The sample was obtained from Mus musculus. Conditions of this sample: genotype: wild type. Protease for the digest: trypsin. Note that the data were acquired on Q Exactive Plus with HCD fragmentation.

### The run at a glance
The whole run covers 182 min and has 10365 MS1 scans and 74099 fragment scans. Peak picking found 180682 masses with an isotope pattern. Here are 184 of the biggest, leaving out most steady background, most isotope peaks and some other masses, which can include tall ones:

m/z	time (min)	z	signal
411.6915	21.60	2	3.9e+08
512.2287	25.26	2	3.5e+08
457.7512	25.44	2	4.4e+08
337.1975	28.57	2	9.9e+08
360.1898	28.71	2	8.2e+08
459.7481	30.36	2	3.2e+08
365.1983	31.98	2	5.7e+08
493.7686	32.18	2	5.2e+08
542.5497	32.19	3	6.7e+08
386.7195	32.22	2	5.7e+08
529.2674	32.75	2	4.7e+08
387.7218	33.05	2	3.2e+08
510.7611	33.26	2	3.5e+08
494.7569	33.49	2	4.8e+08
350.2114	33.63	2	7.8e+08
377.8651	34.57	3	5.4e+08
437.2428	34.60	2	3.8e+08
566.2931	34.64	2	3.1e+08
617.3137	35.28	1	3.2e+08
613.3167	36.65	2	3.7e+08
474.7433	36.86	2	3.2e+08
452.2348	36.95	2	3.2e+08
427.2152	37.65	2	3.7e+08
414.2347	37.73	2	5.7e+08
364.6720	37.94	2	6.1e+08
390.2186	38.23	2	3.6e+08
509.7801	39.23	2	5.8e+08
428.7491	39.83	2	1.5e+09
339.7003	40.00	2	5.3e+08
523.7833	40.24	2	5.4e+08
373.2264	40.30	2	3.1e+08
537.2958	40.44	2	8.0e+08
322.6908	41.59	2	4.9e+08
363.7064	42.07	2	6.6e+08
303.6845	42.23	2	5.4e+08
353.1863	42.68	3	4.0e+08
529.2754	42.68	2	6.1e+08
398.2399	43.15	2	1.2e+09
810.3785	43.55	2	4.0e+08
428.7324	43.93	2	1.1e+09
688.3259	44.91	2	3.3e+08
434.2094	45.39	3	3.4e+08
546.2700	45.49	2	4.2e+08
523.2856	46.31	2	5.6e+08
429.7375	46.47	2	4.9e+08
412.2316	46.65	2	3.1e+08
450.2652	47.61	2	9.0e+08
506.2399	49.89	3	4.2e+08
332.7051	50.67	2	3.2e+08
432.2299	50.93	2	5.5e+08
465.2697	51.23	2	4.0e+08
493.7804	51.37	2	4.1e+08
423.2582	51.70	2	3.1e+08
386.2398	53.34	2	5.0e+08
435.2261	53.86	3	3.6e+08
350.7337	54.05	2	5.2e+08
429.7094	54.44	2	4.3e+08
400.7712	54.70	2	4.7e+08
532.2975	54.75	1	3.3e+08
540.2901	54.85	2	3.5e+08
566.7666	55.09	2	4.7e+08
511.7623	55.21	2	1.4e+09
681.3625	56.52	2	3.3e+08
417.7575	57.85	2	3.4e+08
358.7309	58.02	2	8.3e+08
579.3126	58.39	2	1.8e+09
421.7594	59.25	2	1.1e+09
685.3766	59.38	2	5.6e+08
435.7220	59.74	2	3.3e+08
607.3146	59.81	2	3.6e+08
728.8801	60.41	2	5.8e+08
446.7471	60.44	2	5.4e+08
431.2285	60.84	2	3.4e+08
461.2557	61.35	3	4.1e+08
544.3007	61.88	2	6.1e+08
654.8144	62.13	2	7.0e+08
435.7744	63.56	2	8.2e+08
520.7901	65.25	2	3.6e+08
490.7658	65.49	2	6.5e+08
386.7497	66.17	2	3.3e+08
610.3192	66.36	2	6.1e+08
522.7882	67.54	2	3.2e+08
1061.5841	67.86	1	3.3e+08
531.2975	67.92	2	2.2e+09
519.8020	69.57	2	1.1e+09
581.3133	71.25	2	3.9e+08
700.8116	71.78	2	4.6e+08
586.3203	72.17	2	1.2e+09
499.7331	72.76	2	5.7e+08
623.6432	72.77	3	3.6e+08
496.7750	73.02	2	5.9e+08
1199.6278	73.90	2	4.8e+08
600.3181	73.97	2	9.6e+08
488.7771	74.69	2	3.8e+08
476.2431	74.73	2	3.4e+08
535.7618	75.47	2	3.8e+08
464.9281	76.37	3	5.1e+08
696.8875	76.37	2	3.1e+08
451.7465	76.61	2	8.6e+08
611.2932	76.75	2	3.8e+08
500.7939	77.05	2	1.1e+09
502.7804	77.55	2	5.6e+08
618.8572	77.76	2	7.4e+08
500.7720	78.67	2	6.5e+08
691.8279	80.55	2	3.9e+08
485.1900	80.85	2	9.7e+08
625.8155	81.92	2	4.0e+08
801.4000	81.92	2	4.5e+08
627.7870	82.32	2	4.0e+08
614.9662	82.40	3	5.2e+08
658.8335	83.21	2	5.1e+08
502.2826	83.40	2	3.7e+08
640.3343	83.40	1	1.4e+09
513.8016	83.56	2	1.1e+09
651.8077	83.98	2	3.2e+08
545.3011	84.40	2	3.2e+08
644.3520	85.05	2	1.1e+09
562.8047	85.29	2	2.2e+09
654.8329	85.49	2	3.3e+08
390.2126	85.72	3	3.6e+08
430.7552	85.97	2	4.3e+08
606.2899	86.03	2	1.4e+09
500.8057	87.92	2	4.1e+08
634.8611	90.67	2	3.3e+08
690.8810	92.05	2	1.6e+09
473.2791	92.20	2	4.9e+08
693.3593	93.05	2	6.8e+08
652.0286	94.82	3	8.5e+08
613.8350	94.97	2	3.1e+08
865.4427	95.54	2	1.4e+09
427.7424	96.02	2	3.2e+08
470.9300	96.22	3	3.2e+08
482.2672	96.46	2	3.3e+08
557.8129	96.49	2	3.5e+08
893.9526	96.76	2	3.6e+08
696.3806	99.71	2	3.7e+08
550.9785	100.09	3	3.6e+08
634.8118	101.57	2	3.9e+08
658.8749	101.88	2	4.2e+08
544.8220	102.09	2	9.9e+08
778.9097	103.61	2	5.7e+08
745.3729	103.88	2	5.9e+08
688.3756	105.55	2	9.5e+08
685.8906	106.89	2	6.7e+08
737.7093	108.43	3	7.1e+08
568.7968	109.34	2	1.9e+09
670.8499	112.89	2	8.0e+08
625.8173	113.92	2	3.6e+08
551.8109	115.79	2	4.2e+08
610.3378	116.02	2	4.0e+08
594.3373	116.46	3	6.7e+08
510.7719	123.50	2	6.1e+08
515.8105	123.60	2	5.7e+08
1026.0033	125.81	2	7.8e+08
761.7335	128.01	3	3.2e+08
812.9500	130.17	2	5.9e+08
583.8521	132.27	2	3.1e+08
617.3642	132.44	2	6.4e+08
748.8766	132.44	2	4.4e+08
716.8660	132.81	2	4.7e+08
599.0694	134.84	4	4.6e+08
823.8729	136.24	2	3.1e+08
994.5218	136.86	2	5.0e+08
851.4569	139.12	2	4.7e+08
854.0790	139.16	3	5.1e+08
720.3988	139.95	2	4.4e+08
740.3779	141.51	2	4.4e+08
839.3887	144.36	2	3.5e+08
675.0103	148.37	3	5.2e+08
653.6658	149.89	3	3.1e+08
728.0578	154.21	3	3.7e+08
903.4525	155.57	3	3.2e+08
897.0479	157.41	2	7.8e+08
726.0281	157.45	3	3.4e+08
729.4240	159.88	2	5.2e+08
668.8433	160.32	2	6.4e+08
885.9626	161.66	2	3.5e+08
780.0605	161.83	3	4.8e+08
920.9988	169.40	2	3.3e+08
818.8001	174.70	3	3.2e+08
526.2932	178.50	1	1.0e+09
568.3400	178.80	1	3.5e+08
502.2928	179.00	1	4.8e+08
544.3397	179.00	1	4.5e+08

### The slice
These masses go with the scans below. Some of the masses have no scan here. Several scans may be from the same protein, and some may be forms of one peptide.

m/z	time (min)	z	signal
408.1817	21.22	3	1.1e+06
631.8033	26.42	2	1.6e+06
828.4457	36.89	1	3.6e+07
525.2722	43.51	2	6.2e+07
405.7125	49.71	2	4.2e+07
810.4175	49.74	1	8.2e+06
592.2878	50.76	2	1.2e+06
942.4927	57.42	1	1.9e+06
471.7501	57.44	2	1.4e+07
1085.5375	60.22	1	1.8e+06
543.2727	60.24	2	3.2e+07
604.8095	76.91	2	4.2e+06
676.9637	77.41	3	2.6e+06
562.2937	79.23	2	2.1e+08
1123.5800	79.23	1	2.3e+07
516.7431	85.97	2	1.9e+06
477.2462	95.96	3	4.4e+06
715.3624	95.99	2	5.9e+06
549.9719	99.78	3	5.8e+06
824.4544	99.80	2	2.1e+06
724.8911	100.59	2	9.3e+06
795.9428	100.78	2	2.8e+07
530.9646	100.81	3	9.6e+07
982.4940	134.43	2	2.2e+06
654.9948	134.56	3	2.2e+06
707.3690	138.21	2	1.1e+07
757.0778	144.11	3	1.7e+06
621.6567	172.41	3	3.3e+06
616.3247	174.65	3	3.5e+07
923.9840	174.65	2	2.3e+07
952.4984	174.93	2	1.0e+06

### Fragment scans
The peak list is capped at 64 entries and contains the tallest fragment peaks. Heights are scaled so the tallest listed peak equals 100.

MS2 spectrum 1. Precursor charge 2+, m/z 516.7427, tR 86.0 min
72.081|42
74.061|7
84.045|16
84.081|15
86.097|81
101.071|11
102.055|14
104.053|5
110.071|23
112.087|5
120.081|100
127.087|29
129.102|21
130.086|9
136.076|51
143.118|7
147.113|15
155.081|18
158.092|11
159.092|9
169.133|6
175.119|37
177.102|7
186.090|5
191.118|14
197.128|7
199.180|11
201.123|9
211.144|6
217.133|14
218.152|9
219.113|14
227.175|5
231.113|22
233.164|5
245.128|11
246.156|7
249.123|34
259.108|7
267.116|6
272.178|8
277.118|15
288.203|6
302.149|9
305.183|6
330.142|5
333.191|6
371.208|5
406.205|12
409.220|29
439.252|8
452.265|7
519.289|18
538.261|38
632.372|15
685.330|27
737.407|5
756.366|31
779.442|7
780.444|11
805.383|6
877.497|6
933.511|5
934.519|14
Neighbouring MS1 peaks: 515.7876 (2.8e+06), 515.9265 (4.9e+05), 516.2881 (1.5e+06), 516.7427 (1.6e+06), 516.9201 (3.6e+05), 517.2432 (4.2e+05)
Sequence: EFAFEYAR
Conf.: 0.99
Assignments:
mz,ion
84.045,immonium E-18
102.055,a1
112.087,immonium R-17
120.081,immonium F
136.076,immonium Y
158.092,y1-17
175.119,y1
246.156,y2
249.123,a2
259.108,b2-18
277.118,b2
330.142,b3-18
409.220,y3
538.261,y4
685.330,y5
756.366,y6

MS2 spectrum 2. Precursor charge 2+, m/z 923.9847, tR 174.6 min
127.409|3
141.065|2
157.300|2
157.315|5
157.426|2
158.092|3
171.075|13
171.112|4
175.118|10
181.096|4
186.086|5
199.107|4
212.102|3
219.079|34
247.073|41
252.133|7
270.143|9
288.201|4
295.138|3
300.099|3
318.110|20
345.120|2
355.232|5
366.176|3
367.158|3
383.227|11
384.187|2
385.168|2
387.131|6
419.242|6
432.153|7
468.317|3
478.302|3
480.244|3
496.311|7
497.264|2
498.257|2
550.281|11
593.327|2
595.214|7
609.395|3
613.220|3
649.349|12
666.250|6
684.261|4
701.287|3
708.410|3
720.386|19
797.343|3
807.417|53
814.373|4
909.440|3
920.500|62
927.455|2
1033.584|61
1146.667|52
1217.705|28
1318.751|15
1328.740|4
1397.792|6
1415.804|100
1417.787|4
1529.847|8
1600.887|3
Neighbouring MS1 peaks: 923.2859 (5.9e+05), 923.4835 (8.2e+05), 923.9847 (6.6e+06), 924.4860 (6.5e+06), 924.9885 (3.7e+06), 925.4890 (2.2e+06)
Sequence: DMANPTALLLSAVMMLR
Conf.: 0.99
Assignments:
mz,ion
158.092,y1-17
171.112,internal-AV
175.118,y1
181.096,internal-PT-18
186.086,internal-AN
199.107,internal-PT
212.102,internal-NP
219.079,a2
247.073,b2
252.133,internal-PTA-18
270.143,internal-PTA
288.201,y2
300.099,b3-18
318.110,b3
383.227,internal-PTAL
384.187,internal-ANPT
419.242,y3
432.153,b4
496.311,internal-PTALL
550.281,y4
609.395,internal-PTALLL
613.220,b6-17
649.349,y5
684.261,b7-17
701.287,b7
708.410,y13^2
720.386,y6
797.343,b8-17
807.417,y7
814.373,b8
909.440,b9-18
920.500,y8
927.455,b9
1033.584,y9
1146.667,y10
1217.705,y11
1318.751,y12
1397.792,y13-18
1415.804,y13
1529.847,y14
1600.887,y15

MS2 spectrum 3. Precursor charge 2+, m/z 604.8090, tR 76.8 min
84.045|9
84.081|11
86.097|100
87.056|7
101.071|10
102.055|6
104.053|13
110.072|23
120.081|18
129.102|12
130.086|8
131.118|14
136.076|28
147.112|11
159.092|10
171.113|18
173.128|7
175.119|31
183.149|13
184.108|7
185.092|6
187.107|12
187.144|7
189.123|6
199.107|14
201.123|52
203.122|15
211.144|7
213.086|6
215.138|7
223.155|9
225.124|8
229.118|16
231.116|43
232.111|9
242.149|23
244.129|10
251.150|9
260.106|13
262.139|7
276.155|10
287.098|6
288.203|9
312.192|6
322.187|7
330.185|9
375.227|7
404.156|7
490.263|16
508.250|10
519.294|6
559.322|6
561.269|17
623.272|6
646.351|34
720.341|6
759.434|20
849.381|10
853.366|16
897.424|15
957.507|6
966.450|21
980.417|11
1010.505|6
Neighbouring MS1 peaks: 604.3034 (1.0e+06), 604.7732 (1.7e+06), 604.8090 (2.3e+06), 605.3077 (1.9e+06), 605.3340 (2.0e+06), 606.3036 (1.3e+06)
Sequence: TPIAAGHPSMNL
Conf.: 0.50
Lower-ranked matches: other 0.50
Assignments:
mz,ion
86.097,immonium L/I
87.056,immonium N
104.053,immonium M
110.072,immonium H
171.113,a2
199.107,b2
229.118,y2-17
312.192,b3
561.269,y5
897.424,y9
1010.505,y10

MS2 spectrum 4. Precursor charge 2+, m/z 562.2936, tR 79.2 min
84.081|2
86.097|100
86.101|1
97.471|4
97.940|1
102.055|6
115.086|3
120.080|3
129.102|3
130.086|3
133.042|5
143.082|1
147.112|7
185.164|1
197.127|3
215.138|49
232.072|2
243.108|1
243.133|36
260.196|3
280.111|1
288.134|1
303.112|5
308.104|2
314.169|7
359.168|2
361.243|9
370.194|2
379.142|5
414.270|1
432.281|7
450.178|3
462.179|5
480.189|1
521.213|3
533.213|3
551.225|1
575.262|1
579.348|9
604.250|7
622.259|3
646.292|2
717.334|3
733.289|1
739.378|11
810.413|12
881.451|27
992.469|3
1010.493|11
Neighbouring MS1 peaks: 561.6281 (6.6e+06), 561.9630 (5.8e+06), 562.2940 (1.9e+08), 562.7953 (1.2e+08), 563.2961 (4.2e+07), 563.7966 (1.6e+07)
Sequence: IEAAC(+57.02)FATIK
Conf.: 0.99
Assignments:
mz,ion
84.081,immonium K-17
86.097,immonium L/I
102.055,immonium E
115.086,internal-AA-28
120.080,immonium F
129.102,y1-18
130.086,y1-17
133.042,immonium C(cam)
143.082,internal-AA
147.112,y1
215.138,a2
232.072,internal-AC(+57.02)
243.133,b2
260.196,y2
280.111,internal-C(+57.02)F-28
303.112,internal-AAC(+57.02)
308.104,internal-C(+57.02)F
314.169,b3
361.243,y3
370.194,y6^2
379.142,internal-AC(+57.02)F
414.270,y4-18
432.281,y4
450.178,internal-AAC(+57.02)F
480.189,internal-C(+57.02)FAT
579.348,y5
739.378,y6
810.413,y7
881.451,y8
1010.493,y9

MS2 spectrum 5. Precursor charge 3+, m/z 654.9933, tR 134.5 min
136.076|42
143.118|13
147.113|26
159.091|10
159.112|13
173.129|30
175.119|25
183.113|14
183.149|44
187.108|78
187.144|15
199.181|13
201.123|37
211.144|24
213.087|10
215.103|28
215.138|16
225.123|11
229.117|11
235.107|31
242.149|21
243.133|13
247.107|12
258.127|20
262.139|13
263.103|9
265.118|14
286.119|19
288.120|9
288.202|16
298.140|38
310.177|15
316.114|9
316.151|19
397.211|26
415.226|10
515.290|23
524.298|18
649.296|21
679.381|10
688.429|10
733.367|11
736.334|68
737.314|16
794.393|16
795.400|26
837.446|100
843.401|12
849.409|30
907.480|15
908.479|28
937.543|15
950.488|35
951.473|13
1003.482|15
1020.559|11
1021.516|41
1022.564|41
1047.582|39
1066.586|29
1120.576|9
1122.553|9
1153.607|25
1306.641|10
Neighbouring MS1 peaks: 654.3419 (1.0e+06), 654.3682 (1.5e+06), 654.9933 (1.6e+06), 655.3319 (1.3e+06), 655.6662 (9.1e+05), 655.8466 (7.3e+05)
Sequence: DVTVIEGEVATISC(+57.02)QVN(+0.98)K
Conf.: 0.98
Assignments:
mz,ion
147.113,y1
187.108,a2
215.103,b2
262.139,y2
298.140,b3-18
316.114,internal-EGE
316.151,b3
397.211,b4-18
415.226,b4
649.296,y5
736.334,y6
843.401,b8
849.409,y7
1003.482,y9-18
1021.516,y9
1120.576,y10
1306.641,y12

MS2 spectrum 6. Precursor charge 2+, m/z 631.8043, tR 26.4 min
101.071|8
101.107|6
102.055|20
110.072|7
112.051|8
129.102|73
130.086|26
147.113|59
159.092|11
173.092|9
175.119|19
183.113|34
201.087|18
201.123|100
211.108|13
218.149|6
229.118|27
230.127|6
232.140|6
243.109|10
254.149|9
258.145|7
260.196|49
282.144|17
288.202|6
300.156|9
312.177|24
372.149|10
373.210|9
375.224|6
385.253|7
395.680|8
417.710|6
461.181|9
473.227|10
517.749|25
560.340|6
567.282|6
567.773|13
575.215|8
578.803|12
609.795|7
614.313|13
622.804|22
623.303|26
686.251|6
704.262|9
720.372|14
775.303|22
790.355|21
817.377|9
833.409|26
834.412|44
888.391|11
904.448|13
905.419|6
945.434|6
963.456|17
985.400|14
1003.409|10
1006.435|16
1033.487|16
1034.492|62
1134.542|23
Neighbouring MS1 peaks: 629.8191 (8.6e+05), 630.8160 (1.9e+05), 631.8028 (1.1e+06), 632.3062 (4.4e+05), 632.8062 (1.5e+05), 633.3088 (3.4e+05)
Sequence: EVAENC(+57.02)K(+57.02)DIK
Conf.: 0.90
Assignments:
mz,ion
101.107,immonium K
102.055,a1
129.102,y1-18
130.086,y1-17
147.113,y1
173.092,internal-AE-28
201.087,internal-AE
201.123,a2
211.108,b2-18
229.118,b2
260.196,y2
282.144,b3-18
300.156,b3
375.224,y3
417.710,y6^2
461.181,internal-C(+57.02)K(+57.02)D
473.227,y7-18^2
517.749,y8^2
560.340,y4
567.282,y9^2
622.804,precursor-18^2
623.303,precursor-18^2 13C
720.372,y5
834.412,y6
888.391,b7
963.456,y7
985.400,b8-18
1003.409,b8
1034.492,y8

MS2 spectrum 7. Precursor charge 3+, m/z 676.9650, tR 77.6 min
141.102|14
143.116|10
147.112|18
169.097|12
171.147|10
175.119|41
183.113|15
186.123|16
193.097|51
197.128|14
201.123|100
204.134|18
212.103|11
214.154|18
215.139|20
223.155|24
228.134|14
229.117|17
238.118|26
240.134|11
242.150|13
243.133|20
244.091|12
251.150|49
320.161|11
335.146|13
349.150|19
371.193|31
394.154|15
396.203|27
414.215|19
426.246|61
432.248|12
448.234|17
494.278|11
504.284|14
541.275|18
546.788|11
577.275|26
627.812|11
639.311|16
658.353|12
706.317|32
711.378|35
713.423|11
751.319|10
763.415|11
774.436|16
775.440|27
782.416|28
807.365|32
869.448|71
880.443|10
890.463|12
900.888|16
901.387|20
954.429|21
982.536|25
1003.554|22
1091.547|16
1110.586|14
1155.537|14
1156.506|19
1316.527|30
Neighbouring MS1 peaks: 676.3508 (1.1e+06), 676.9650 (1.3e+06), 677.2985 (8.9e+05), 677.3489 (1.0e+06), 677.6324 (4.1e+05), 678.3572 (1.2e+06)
Sequence: DLGGNAK(+57.02)C(+57.02)SDFTEEIC(+57.02)R
Conf.: 0.90
Assignments:
mz,ion
175.119,y1
201.123,a2
228.134,internal-LGG
229.117,b2
335.146,y2
448.234,y3
577.275,y4
706.317,y5
751.319,y11^2
807.365,y6
900.888,y15^2
901.387,y15^2 13C
954.429,y7
1156.506,y9
1316.527,y10

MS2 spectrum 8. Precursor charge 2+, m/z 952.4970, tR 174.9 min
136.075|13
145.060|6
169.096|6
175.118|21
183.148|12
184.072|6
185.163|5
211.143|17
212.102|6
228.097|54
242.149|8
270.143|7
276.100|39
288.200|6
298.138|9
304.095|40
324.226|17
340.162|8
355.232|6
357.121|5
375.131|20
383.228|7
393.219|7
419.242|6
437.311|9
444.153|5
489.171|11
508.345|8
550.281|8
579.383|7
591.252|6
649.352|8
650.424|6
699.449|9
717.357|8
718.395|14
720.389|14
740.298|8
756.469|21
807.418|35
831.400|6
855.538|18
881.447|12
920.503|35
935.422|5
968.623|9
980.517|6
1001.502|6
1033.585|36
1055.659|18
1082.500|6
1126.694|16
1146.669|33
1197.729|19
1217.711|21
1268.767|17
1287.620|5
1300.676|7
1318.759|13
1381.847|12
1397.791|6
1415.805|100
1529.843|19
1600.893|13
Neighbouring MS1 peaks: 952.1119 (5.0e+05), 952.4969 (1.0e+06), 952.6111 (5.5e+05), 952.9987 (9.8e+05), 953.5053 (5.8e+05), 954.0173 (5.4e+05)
Relative to scan 2, this peptide measures about 57.02 Da heavier. The peaks in common include scan 2's y8, y9, y10, y11, y12, y13, y14 and y15. Shifted by that mass: that scan's b2 to 304.095, b3 to 375.131, b4 to 489.171.
Sequence: (+57.02)-DMANPTALLLSAVMMLR
Conf.: 0.60
Lower-ranked matches: DM(+57.02)ANPTALLLSAVMMLR 0.05; D(+57.02)MANPTALLLSAVMMLR 0.05; other 0.30
Assignments for the leading candidate:
mz,ion
145.060,a1
175.118,y1
212.102,internal-NP
270.143,internal-PTA
276.100,a2
288.200,y2
304.095,b2
357.121,b3-18
375.131,b3
383.228,internal-PTAL
419.242,y3
489.171,b4
550.281,y4
649.352,y5
720.389,y6
740.298,b7-18
807.418,y7
920.503,y8
1033.585,y9
1146.669,y10
1217.711,y11
1318.759,y12
1397.791,y13-18
1415.805,y13
1529.843,y14
1600.893,y15

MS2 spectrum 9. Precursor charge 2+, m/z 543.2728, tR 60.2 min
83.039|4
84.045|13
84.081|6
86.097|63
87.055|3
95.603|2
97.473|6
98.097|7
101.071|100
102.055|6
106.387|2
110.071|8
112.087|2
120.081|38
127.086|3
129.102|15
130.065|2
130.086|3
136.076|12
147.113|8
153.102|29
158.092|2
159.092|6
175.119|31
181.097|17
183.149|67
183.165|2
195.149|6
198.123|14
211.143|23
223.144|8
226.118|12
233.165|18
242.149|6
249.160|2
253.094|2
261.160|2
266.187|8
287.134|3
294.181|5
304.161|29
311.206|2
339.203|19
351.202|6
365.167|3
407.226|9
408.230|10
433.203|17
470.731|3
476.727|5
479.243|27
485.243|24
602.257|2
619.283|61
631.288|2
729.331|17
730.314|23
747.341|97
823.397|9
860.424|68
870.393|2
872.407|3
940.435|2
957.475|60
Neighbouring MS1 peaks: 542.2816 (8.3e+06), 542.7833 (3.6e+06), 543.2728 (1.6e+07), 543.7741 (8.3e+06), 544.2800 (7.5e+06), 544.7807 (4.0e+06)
Sequence: (+57.02)-APIQWEER
Conf.: 0.90
Assignments:
mz,ion
84.045,immonium E-18
86.097,immonium L/I
101.071,a1
102.055,immonium E
112.087,immonium R-17
158.092,y1-17
159.092,immonium W
175.119,y1
183.149,internal-PI-28
198.123,a2
211.143,internal-PI
226.118,b2
242.149,internal-IQ
287.134,y2-17
304.161,y2
311.206,a3
339.203,b3
365.167,y5-18^2
433.203,y3
470.731,y7-17^2
479.243,y7^2
602.257,y4-17
619.283,y4
729.331,y5-18
730.314,y5-17
747.341,y5
860.424,y6
957.475,y7

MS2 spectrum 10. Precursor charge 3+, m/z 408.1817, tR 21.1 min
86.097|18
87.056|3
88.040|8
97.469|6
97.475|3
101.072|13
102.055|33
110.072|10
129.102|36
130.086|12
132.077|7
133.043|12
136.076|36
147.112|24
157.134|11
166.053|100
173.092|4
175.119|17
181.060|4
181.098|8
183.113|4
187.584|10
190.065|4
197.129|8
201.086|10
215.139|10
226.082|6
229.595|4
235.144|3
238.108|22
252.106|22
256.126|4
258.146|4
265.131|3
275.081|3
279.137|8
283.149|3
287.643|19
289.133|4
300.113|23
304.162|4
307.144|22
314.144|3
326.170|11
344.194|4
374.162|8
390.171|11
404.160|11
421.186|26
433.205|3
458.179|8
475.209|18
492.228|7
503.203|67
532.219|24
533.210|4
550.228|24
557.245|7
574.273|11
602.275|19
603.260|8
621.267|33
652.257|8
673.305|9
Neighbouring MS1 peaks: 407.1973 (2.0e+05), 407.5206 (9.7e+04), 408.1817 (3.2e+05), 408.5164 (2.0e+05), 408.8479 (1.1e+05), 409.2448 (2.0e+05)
Sequence: (+57.02)-C(+57.02)REVAENC(+57.02)K
Conf.: 0.75
Lower-ranked matches: other 0.25
Assignments:
mz,ion
87.056,immonium N
102.055,immonium E
129.102,y1-18
130.086,y1-17
133.043,immonium C(cam)
147.112,y1
187.584,b2^2
190.065,a1
252.106,b3^2
289.133,y2-18
307.144,y2
374.162,b2
404.160,y3-17
421.186,y3
475.209,a3
503.203,b3
532.219,y4-18
533.210,y4-17
550.228,y4
574.273,a4
602.275,b4
603.260,y5-18
621.267,y5
673.305,b5

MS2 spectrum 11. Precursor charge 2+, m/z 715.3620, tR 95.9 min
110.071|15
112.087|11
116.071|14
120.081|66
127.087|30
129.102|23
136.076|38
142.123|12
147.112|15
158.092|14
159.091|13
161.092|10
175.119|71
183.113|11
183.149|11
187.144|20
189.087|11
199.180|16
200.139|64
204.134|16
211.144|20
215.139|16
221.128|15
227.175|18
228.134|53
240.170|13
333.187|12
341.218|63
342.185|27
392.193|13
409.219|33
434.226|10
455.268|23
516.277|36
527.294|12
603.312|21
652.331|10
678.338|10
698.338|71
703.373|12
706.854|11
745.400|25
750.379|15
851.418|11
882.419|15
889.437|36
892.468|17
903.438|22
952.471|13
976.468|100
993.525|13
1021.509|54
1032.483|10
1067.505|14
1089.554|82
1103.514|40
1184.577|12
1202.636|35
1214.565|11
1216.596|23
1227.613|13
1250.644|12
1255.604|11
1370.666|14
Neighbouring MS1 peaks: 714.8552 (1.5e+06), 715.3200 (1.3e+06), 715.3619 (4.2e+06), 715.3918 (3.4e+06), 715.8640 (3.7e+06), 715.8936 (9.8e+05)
Sequence: (+57.02)-RIAEFAFEYAR
Conf.: 0.75
Lower-ranked matches: other 0.25
Assignments:
mz,ion
112.087,immonium R-17
120.081,immonium F
136.076,immonium Y
158.092,y1-17
175.119,y1
392.193,y3-17
409.219,y3
527.294,b4
706.854,precursor-17^2
745.400,b6
892.468,b7
903.438,y7
1021.509,b8
1032.483,y8
1103.514,y9
1184.577,b9
1216.596,y10
1227.613,a10
1255.604,b10

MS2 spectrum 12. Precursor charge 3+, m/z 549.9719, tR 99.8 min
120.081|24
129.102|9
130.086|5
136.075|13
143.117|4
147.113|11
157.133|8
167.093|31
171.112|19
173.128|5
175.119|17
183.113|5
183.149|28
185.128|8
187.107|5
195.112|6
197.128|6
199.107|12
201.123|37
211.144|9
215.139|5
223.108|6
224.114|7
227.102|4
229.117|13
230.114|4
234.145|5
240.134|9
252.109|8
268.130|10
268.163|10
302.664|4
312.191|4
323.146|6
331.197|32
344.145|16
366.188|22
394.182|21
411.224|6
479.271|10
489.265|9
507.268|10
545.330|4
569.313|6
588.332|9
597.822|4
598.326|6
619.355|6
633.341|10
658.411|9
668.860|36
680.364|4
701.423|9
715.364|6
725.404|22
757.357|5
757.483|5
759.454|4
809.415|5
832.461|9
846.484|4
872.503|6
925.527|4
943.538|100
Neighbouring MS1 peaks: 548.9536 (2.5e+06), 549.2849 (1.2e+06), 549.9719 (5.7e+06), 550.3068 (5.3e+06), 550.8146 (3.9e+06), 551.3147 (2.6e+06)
Sequence: TPIAAGH(+57.02)PSMNLLLR
Conf.: 0.90
Assignments:
mz,ion
171.112,a2
175.119,y1
199.107,b2
312.191,b3
323.146,internal-AGH(+57.02)
394.182,internal-AAGH(+57.02)
569.313,y9^2
597.822,y10^2
598.326,y10^2 13C
633.341,y11^2
668.860,y12^2
725.404,y13^2
759.454,y6
846.484,y7
925.527,y8-18
943.538,y8

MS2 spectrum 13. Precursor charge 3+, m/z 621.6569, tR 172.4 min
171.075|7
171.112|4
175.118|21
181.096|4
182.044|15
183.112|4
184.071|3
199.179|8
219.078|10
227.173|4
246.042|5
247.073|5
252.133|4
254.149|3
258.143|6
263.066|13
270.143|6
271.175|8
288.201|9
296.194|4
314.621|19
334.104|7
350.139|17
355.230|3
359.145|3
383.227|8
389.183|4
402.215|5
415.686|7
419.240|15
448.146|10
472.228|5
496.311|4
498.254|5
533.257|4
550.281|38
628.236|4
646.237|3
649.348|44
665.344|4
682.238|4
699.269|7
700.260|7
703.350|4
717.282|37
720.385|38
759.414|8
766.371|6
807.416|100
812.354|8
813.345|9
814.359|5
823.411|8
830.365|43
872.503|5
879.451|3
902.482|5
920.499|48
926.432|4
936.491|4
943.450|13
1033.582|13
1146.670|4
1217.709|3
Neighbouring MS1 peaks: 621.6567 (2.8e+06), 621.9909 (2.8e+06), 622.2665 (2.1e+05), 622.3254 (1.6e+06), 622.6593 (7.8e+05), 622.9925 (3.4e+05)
Against scan 2, this peptide measures about 15.99 Da heavier. Shared peaks include that scan's y4, y5, y6, y7, y8, y9, y10 and y11. Shifted by that mass: scan 2's b2 to 263.066, b3 to 334.104, b4 to 448.146, b7 to 717.282, b8 to 830.365.
Sequence: DM(+15.99)ANPTALLLSAVMMLR
Conf.: 0.99
Assignments:
mz,ion
171.112,internal-AV
175.118,y1
199.179,internal-LL-28
219.078,internal-M(+15.99)A
227.173,internal-LL
252.133,internal-PTA-18
258.143,internal-SAV
263.066,b2
270.143,internal-PTA
271.175,y2-17
288.201,y2
334.104,b3
383.227,internal-PTAL
389.183,internal-SAVM
402.215,y3-17
419.240,y3
448.146,b4
496.311,internal-PTALL
533.257,y4-17
550.281,y4
628.236,b6-18
649.348,y5
699.269,b7-18
700.260,b7-17
717.282,b7
720.385,y6
766.371,b8-64
807.416,y7
812.354,b8-18
813.345,b8-17
830.365,b8
879.451,b9-64
902.482,y8-18
920.499,y8
943.450,b9
1033.582,y9
1146.670,y10
1217.709,y11

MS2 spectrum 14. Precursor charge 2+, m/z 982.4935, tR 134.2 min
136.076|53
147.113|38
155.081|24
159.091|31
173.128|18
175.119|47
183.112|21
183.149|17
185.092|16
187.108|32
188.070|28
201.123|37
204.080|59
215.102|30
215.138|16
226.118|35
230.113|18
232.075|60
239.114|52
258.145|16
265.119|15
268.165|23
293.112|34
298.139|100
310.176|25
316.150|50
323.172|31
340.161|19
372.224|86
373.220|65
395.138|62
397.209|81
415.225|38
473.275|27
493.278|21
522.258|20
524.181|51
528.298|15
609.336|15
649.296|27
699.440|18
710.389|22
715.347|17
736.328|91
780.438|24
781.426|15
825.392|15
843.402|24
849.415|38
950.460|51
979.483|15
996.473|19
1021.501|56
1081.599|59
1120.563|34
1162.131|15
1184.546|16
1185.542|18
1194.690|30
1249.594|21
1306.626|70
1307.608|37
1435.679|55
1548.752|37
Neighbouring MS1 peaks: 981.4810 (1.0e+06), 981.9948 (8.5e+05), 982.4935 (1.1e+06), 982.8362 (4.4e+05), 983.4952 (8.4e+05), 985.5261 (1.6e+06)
Sequence: DVTVIEGEVATISC(+57.02)QVN(+0.98)K with an M+1 precursor
Conf.: 0.65
Lower-ranked matches: other 0.35
Assignments:
mz,ion
147.113,y1
173.128,internal-VT-28
183.112,internal-VT-18
187.108,a2
201.123,internal-VT
215.102,b2
215.138,internal-TI
298.139,b3-18
316.150,b3
397.209,b4-18
528.298,b5
649.296,y5
736.328,y6
825.392,b8-18
843.402,b8
849.415,y7
950.460,y8
1021.501,y9
1120.563,y10
1249.594,y11
1306.626,y12
1435.679,y13
1548.752,y14

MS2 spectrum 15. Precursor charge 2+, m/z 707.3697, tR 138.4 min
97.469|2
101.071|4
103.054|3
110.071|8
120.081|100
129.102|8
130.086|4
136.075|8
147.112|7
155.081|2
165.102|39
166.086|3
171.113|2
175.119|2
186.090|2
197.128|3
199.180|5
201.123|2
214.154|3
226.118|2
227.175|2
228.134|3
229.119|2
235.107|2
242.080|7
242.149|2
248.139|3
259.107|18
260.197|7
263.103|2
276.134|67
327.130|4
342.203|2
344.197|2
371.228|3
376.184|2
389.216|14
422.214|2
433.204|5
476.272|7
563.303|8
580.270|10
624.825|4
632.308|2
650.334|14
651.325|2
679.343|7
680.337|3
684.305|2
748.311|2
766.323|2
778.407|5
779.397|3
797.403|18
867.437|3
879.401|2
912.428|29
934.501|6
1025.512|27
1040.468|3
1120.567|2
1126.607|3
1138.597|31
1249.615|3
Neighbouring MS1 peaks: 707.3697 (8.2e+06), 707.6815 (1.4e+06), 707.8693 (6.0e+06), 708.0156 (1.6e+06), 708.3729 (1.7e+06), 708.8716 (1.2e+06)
Sequence: FQLLN(+0.98)FSSSELK
Conf.: 0.99
Assignments:
mz,ion
101.071,immonium Q
120.081,immonium F
129.102,y1-18
130.086,y1-17
147.112,y1
199.180,internal-LL-28
201.123,internal-LN(+0.98)-28
214.154,internal-QL-28
227.175,internal-LL
229.119,internal-LN(+0.98)
235.107,internal-FS
242.149,internal-QL
248.139,a2
259.107,b2-17
260.197,y2
263.103,internal-N(+0.98)F
276.134,b2
342.203,internal-LLN(+0.98)
371.228,y3-18
376.184,internal-LN(+0.98)F
389.216,b3
476.272,y4
563.303,y5
624.825,y11-18^2
650.334,y6
779.397,y7-18
797.403,y7
912.428,y8
1138.597,y10
1249.615,b11-18

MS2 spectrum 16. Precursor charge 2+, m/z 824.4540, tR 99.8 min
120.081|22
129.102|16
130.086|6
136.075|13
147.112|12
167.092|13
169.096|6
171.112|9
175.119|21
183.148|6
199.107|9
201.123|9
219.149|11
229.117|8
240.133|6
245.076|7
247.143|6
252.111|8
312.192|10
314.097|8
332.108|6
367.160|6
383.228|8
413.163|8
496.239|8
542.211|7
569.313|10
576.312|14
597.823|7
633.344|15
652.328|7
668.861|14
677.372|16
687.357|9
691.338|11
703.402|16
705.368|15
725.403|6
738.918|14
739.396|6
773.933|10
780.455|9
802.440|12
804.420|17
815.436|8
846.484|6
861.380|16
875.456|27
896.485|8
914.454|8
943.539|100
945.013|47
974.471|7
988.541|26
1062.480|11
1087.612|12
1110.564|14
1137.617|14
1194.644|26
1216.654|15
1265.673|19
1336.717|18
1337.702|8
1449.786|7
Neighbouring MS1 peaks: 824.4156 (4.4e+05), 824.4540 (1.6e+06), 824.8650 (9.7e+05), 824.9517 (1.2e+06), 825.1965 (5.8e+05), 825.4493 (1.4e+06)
The same neutral mass as scan 12, in a different charge state and at about the same time. Recurring here: that scan's y1, y7, y8, y9^2, y10^2, y11^2, y12^2 and y13^2.
Sequence: TPIAAGH(+57.02)PSMNLLLR
Conf.: 0.90
Assignments:
mz,ion
171.112,a2
175.119,y1
199.107,b2
312.192,b3
383.228,b4
569.313,y9^2
597.823,y10^2
633.344,y11^2
668.861,y12^2
677.372,a7
687.357,b7-18
705.368,b7
725.403,y13^2
773.933,y14^2
846.484,y7
943.539,y8
1137.617,y9
1194.644,y10
1265.673,y11
1336.717,y12
1449.786,y13

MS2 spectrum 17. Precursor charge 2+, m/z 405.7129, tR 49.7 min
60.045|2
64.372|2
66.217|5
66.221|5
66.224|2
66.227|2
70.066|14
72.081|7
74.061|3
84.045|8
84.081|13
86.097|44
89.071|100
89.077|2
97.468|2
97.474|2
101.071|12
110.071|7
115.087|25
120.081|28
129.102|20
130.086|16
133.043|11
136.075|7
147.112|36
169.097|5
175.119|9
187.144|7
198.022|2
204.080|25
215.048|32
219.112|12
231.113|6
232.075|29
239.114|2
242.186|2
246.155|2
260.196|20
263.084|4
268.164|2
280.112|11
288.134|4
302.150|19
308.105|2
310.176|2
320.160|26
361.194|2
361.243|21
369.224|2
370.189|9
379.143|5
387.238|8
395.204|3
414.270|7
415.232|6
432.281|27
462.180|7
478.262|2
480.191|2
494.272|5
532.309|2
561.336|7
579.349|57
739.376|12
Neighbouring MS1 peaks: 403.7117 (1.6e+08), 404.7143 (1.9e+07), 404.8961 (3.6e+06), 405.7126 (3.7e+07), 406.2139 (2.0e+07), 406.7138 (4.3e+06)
Against scan 4, the neutral mass is about 313.16 Da lighter. Recurring here: that scan's y1, y2, y3, y4, y5, y6 and y6^2.
Sequence: AC(+57.02)FATIK
Conf.: 0.99
Assignments:
mz,ion
74.061,immonium T
84.081,immonium K-17
86.097,immonium L/I
120.081,immonium F
129.102,y1-18
130.086,y1-17
133.043,immonium C(cam)
147.112,y1
204.080,a2
219.112,internal-FA
232.075,b2
242.186,y2-18
260.196,y2
280.112,internal-C(+57.02)F-28
302.150,internal-FAT-18
308.105,internal-C(+57.02)F
320.160,internal-FAT
361.243,y3
370.189,y6^2
379.143,b3
414.270,y4-18
432.281,y4
480.191,internal-C(+57.02)FAT
561.336,y5-18
579.349,y5
739.376,y6

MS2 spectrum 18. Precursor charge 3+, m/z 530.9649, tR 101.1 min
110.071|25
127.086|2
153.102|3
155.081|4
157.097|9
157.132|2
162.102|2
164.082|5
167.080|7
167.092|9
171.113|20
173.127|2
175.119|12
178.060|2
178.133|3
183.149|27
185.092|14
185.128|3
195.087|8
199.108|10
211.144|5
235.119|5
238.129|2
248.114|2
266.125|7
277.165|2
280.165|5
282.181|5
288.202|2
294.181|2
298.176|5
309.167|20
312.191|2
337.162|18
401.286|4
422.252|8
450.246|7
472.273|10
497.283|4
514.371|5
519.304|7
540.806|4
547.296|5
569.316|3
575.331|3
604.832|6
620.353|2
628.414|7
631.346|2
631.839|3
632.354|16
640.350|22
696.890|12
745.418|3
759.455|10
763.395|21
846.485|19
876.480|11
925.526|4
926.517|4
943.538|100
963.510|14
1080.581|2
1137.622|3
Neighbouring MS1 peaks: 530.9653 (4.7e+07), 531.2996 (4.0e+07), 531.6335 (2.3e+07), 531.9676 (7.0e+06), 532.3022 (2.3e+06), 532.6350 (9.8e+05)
Relative to scan 16, this peptide measures about 57.02 Da lighter. The peaks in common include that scan's b2, b3, y1, y7 and y8. Shifted by that mass, divided by the ion's charge: that scan's y9^2 to 540.806, y10 to 1137.622, y10^2 to 569.316, y11^2 to 604.832, y12^2 to 640.350.
Sequence: TPIAAGHPSMNLLLR
Conf.: 0.99
Assignments:
mz,ion
110.071,immonium H
157.097,internal-PS-28
157.132,internal-IA-28
167.080,internal-PS-18
167.092,internal-GH-28
171.113,a2
175.119,y1
183.149,internal-PI-28
185.092,internal-PS
185.128,internal-IA
195.087,internal-GH
199.108,b2
211.144,internal-PI
235.119,internal-HP
266.125,internal-AGH
282.181,internal-PIA
288.202,y2
294.181,b3-18
312.191,b3
337.162,internal-AAGH
401.286,y3
472.273,y8^2
497.283,y14^3
514.371,y4
540.806,y9^2
547.296,internal-PIAAGH
569.316,y10^2
604.832,y11^2
628.414,y5
631.346,y12-18^2
631.839,y12-17^2
640.350,y12^2
696.890,y13^2
745.418,y14^2
759.455,y6
846.485,y7
925.526,y8-18
926.517,y8-17
943.538,y8
1137.622,y10

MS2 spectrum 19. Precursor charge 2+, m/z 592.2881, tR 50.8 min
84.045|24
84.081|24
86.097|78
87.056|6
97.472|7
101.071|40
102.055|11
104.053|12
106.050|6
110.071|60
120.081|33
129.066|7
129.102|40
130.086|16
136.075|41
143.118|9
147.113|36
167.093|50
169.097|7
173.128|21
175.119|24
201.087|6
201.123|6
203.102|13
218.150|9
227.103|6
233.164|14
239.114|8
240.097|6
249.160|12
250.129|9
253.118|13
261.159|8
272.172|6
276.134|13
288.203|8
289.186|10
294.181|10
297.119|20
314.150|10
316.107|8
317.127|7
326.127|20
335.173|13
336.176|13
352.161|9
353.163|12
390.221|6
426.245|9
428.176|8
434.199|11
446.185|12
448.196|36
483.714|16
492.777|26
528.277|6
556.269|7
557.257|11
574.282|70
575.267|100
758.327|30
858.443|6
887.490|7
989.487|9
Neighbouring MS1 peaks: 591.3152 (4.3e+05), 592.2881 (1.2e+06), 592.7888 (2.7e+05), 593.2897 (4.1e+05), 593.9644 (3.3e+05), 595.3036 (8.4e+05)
Sequence: H(+57.02)MGLFDHAAK
Conf.: 0.65
Lower-ranked matches: (+57.02)-HMGLFDHAAK 0.25
Assignments for the leading candidate:
mz,ion
84.081,immonium K-17
86.097,immonium L/I
104.053,immonium M
110.071,immonium H
120.081,immonium F
129.102,y1-18
130.086,y1-17
147.113,y1
167.093,a1
201.123,y2-17
218.150,y2
289.186,y3
326.127,b2
426.245,y4
448.196,b7^2
483.714,b8^2
758.327,b6
858.443,y8
989.487,y9

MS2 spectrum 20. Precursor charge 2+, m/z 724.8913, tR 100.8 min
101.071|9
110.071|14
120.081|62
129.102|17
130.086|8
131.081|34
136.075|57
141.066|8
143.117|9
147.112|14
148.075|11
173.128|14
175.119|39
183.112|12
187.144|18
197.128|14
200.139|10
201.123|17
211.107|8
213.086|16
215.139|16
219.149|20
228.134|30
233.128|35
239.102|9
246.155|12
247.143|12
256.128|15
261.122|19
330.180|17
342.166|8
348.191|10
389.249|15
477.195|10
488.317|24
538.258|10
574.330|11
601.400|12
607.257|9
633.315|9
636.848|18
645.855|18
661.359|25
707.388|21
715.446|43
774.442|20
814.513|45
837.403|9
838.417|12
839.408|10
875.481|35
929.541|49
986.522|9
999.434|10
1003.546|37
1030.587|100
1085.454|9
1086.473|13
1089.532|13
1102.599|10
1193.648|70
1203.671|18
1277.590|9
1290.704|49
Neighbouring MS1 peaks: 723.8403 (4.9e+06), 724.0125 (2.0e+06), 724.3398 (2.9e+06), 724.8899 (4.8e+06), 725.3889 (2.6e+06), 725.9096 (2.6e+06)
Sequence: (+57.02)-TPYTDVNIVTIR
Conf.: 0.80
Lower-ranked matches: other 0.20
Assignments:
mz,ion
131.081,a1
136.075,immonium Y
173.128,internal-VT-28
175.119,y1
183.112,internal-VT-18
187.144,internal-TI-28
197.128,internal-TI-18
201.123,internal-VT
215.139,internal-TI
228.134,a2
233.128,internal-PY-28
256.128,b2
261.122,internal-PY
389.249,y3
477.195,internal-PYTD
488.317,y4
601.400,y5
636.848,y11-18^2
645.855,y11^2
715.446,y6
814.513,y7
929.541,y8
1030.587,y9
1193.648,y10
1290.704,y11

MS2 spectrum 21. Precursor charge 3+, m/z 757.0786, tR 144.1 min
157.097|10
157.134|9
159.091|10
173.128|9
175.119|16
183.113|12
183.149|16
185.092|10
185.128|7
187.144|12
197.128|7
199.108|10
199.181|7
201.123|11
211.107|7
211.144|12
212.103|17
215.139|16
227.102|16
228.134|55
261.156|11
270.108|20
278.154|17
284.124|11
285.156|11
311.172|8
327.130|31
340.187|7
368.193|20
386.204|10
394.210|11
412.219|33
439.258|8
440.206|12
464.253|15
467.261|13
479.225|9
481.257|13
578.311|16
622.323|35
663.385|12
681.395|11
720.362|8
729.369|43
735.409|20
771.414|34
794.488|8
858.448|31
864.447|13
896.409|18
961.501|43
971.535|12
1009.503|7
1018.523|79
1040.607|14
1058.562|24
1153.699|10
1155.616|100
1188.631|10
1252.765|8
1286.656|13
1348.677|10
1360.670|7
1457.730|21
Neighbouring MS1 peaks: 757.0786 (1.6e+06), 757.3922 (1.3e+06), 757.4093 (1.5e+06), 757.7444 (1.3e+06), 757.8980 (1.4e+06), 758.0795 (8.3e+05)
Sequence: GVQTVTLIPGDGIGPEISASVMK
Conf.: 0.99
Assignments:
mz,ion
157.097,b2
228.134,internal-GIG
270.108,internal-PGD
278.154,y2
284.124,internal-GPE
285.156,b3
327.130,internal-PGDG
340.187,internal-PEI
368.193,b4-18
386.204,b4
464.253,y4
467.261,b5-18
481.257,y9^2
622.323,y6
681.395,b7-18
720.362,y15-18^2
729.369,y15^2
735.409,y7
864.447,y8
961.501,y9
1018.523,y10
1188.631,y12
1360.670,y14
1457.730,y15

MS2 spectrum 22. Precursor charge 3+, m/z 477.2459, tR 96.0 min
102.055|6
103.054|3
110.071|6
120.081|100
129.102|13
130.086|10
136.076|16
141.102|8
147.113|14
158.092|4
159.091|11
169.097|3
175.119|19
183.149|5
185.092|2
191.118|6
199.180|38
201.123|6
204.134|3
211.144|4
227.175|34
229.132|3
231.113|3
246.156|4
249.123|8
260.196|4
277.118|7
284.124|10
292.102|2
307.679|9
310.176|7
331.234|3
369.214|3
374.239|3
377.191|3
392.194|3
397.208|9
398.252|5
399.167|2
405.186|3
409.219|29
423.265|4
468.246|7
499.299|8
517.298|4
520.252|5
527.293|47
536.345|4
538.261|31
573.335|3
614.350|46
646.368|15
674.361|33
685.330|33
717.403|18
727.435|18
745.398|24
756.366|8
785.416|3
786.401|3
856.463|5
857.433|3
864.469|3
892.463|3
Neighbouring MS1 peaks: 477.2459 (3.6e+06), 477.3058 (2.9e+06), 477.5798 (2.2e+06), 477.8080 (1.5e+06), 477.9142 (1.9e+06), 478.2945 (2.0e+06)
Relative to scan 1, this peptide measures about 397.25 Da heavier. The peaks in common include that scan's y1, y2, y3, y4, y5 and y6. Shifted by that mass: scan 1's b2 to 674.361 (b5 here).
Sequence: (+57.02)-RIAEFAFEYAR
Conf.: 0.60
Lower-ranked matches: other 0.40
Assignments:
mz,ion
102.055,immonium E
120.081,immonium F
136.076,immonium Y
158.092,y1-17
175.119,y1
191.118,b3-17^2
229.132,y2-17
246.156,y2
249.123,internal-EF-28
277.118,internal-EF
392.194,y3-17
398.252,b3
409.219,y3
499.299,a4
520.252,y4-18
527.293,b4
538.261,y4
646.368,a5
674.361,b5
685.330,y5
717.403,a6
745.398,b6
756.366,y6
864.469,a7
892.463,b7

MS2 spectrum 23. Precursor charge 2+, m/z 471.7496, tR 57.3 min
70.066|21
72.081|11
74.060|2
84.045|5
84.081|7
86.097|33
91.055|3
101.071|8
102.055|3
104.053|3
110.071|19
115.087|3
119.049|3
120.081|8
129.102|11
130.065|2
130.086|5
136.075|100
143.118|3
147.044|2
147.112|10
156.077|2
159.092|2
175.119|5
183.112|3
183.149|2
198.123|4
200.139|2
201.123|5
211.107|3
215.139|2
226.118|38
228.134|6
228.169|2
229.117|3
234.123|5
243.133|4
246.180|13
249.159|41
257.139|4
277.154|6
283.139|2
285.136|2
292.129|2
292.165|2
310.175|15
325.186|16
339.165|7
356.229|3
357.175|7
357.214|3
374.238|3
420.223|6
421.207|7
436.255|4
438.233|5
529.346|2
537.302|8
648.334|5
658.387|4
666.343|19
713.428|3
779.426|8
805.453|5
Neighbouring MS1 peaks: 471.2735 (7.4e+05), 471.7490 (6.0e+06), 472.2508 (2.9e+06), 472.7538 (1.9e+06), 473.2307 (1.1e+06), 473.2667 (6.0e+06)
Sequence: YLEVQYK
Conf.: 0.99
Assignments:
mz,ion
72.081,immonium V
84.045,immonium E-18
84.081,immonium K-17
86.097,immonium L/I
101.071,immonium Q
102.055,immonium E
129.102,y1-18
130.086,y1-17
136.075,immonium Y
147.112,y1
200.139,internal-VQ-28
201.123,internal-EV-28
211.107,internal-EV-18
215.139,internal-LE-28
228.134,internal-VQ
229.117,internal-EV
243.133,internal-LE
249.159,a2
277.154,b2
292.129,internal-QY
292.165,y2-18
310.175,y2
339.165,internal-EVQ-18
357.175,internal-EVQ
420.223,y3-18
421.207,y3-17
438.233,y3
537.302,y4
648.334,y5-18
666.343,y5
779.426,y6

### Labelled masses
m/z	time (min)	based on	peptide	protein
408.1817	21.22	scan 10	(+57.02)-C(+57.02)REVAENC(+57.02)K (uncertain)	Idh3a, if the peptide is right
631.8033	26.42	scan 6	EVAENC(+57.02)K(+57.02)DIK	Idh3a
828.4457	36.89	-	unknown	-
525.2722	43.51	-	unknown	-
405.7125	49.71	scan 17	AC(+57.02)FATIK	Idh3a
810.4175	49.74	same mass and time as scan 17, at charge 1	AC(+57.02)FATIK	Idh3a
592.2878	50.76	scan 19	H(+57.02)MGLFDHAAK (site uncertain)	Idh3a
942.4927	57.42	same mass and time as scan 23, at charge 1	YLEVQYK	Cadm1
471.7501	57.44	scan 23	YLEVQYK	Cadm1
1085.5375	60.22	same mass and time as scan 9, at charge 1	(+57.02)-APIQWEER	Idh3a
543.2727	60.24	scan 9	(+57.02)-APIQWEER	Idh3a
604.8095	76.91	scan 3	TPIAAGHPSMNL (only a guess)	Idh3a, if the peptide is right
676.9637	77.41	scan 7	DLGGNAK(+57.02)C(+57.02)SDFTEEIC(+57.02)R	Idh3a
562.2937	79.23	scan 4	IEAAC(+57.02)FATIK	Idh3a
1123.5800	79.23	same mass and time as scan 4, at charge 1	IEAAC(+57.02)FATIK	Idh3a
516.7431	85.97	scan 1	EFAFEYAR	Idh3a
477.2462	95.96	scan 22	(+57.02)-RIAEFAFEYAR (uncertain)	Idh3a, if the peptide is right
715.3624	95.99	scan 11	(+57.02)-RIAEFAFEYAR (uncertain)	Idh3a, if the peptide is right
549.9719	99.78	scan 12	TPIAAGH(+57.02)PSMNLLLR	Idh3a
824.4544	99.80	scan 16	TPIAAGH(+57.02)PSMNLLLR	Idh3a
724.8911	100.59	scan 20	(+57.02)-TPYTDVNIVTIR (uncertain)	Idh3a, if the peptide is right
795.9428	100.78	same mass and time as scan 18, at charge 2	TPIAAGHPSMNLLLR	Idh3a
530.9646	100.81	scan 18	TPIAAGHPSMNLLLR	Idh3a
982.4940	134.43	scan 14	DVTVIEGEVATISC(+57.02)QVN(+0.98)K with an M+1 precursor (uncertain)	Cadm1, if the peptide is right
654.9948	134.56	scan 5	DVTVIEGEVATISC(+57.02)QVN(+0.98)K	Cadm1
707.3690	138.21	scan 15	FQLLN(+0.98)FSSSELK	Cadm1
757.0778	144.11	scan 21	GVQTVTLIPGDGIGPEISASVMK	Idh3a
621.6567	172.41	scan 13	DM(+15.99)ANPTALLLSAVMMLR	Idh3a
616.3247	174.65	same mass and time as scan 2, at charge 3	DMANPTALLLSAVMMLR	Idh3a
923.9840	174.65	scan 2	DMANPTALLLSAVMMLR	Idh3a
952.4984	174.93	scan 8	(+57.02)-DMANPTALLLSAVMMLR (uncertain)	Idh3a, if the peptide is right

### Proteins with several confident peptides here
- Scans 1, 2, 4, 6, 7, 9, 12, 13, 16, 17, 18, 19 and 21: 10 peptides of Isocitrate dehydrogenase [NAD] subunit alpha, mitochondrial (Idh3a, Q9D6R2). These scans cover residues 30-52, 59-66, 101-115, 181-188, 217-226, 300-336 and 344-360 of its 366 residues. Scans 3, 8, 10, 11, 20 and 22 may belong here too.
- Scans 5, 15 and 23: 3 peptides of Cell adhesion molecule 1 (Cadm1, Q8R5M8). These scans cover residues 54-71, 100-111 and 239-245 of its 456 residues. Scan 14 may belong here too.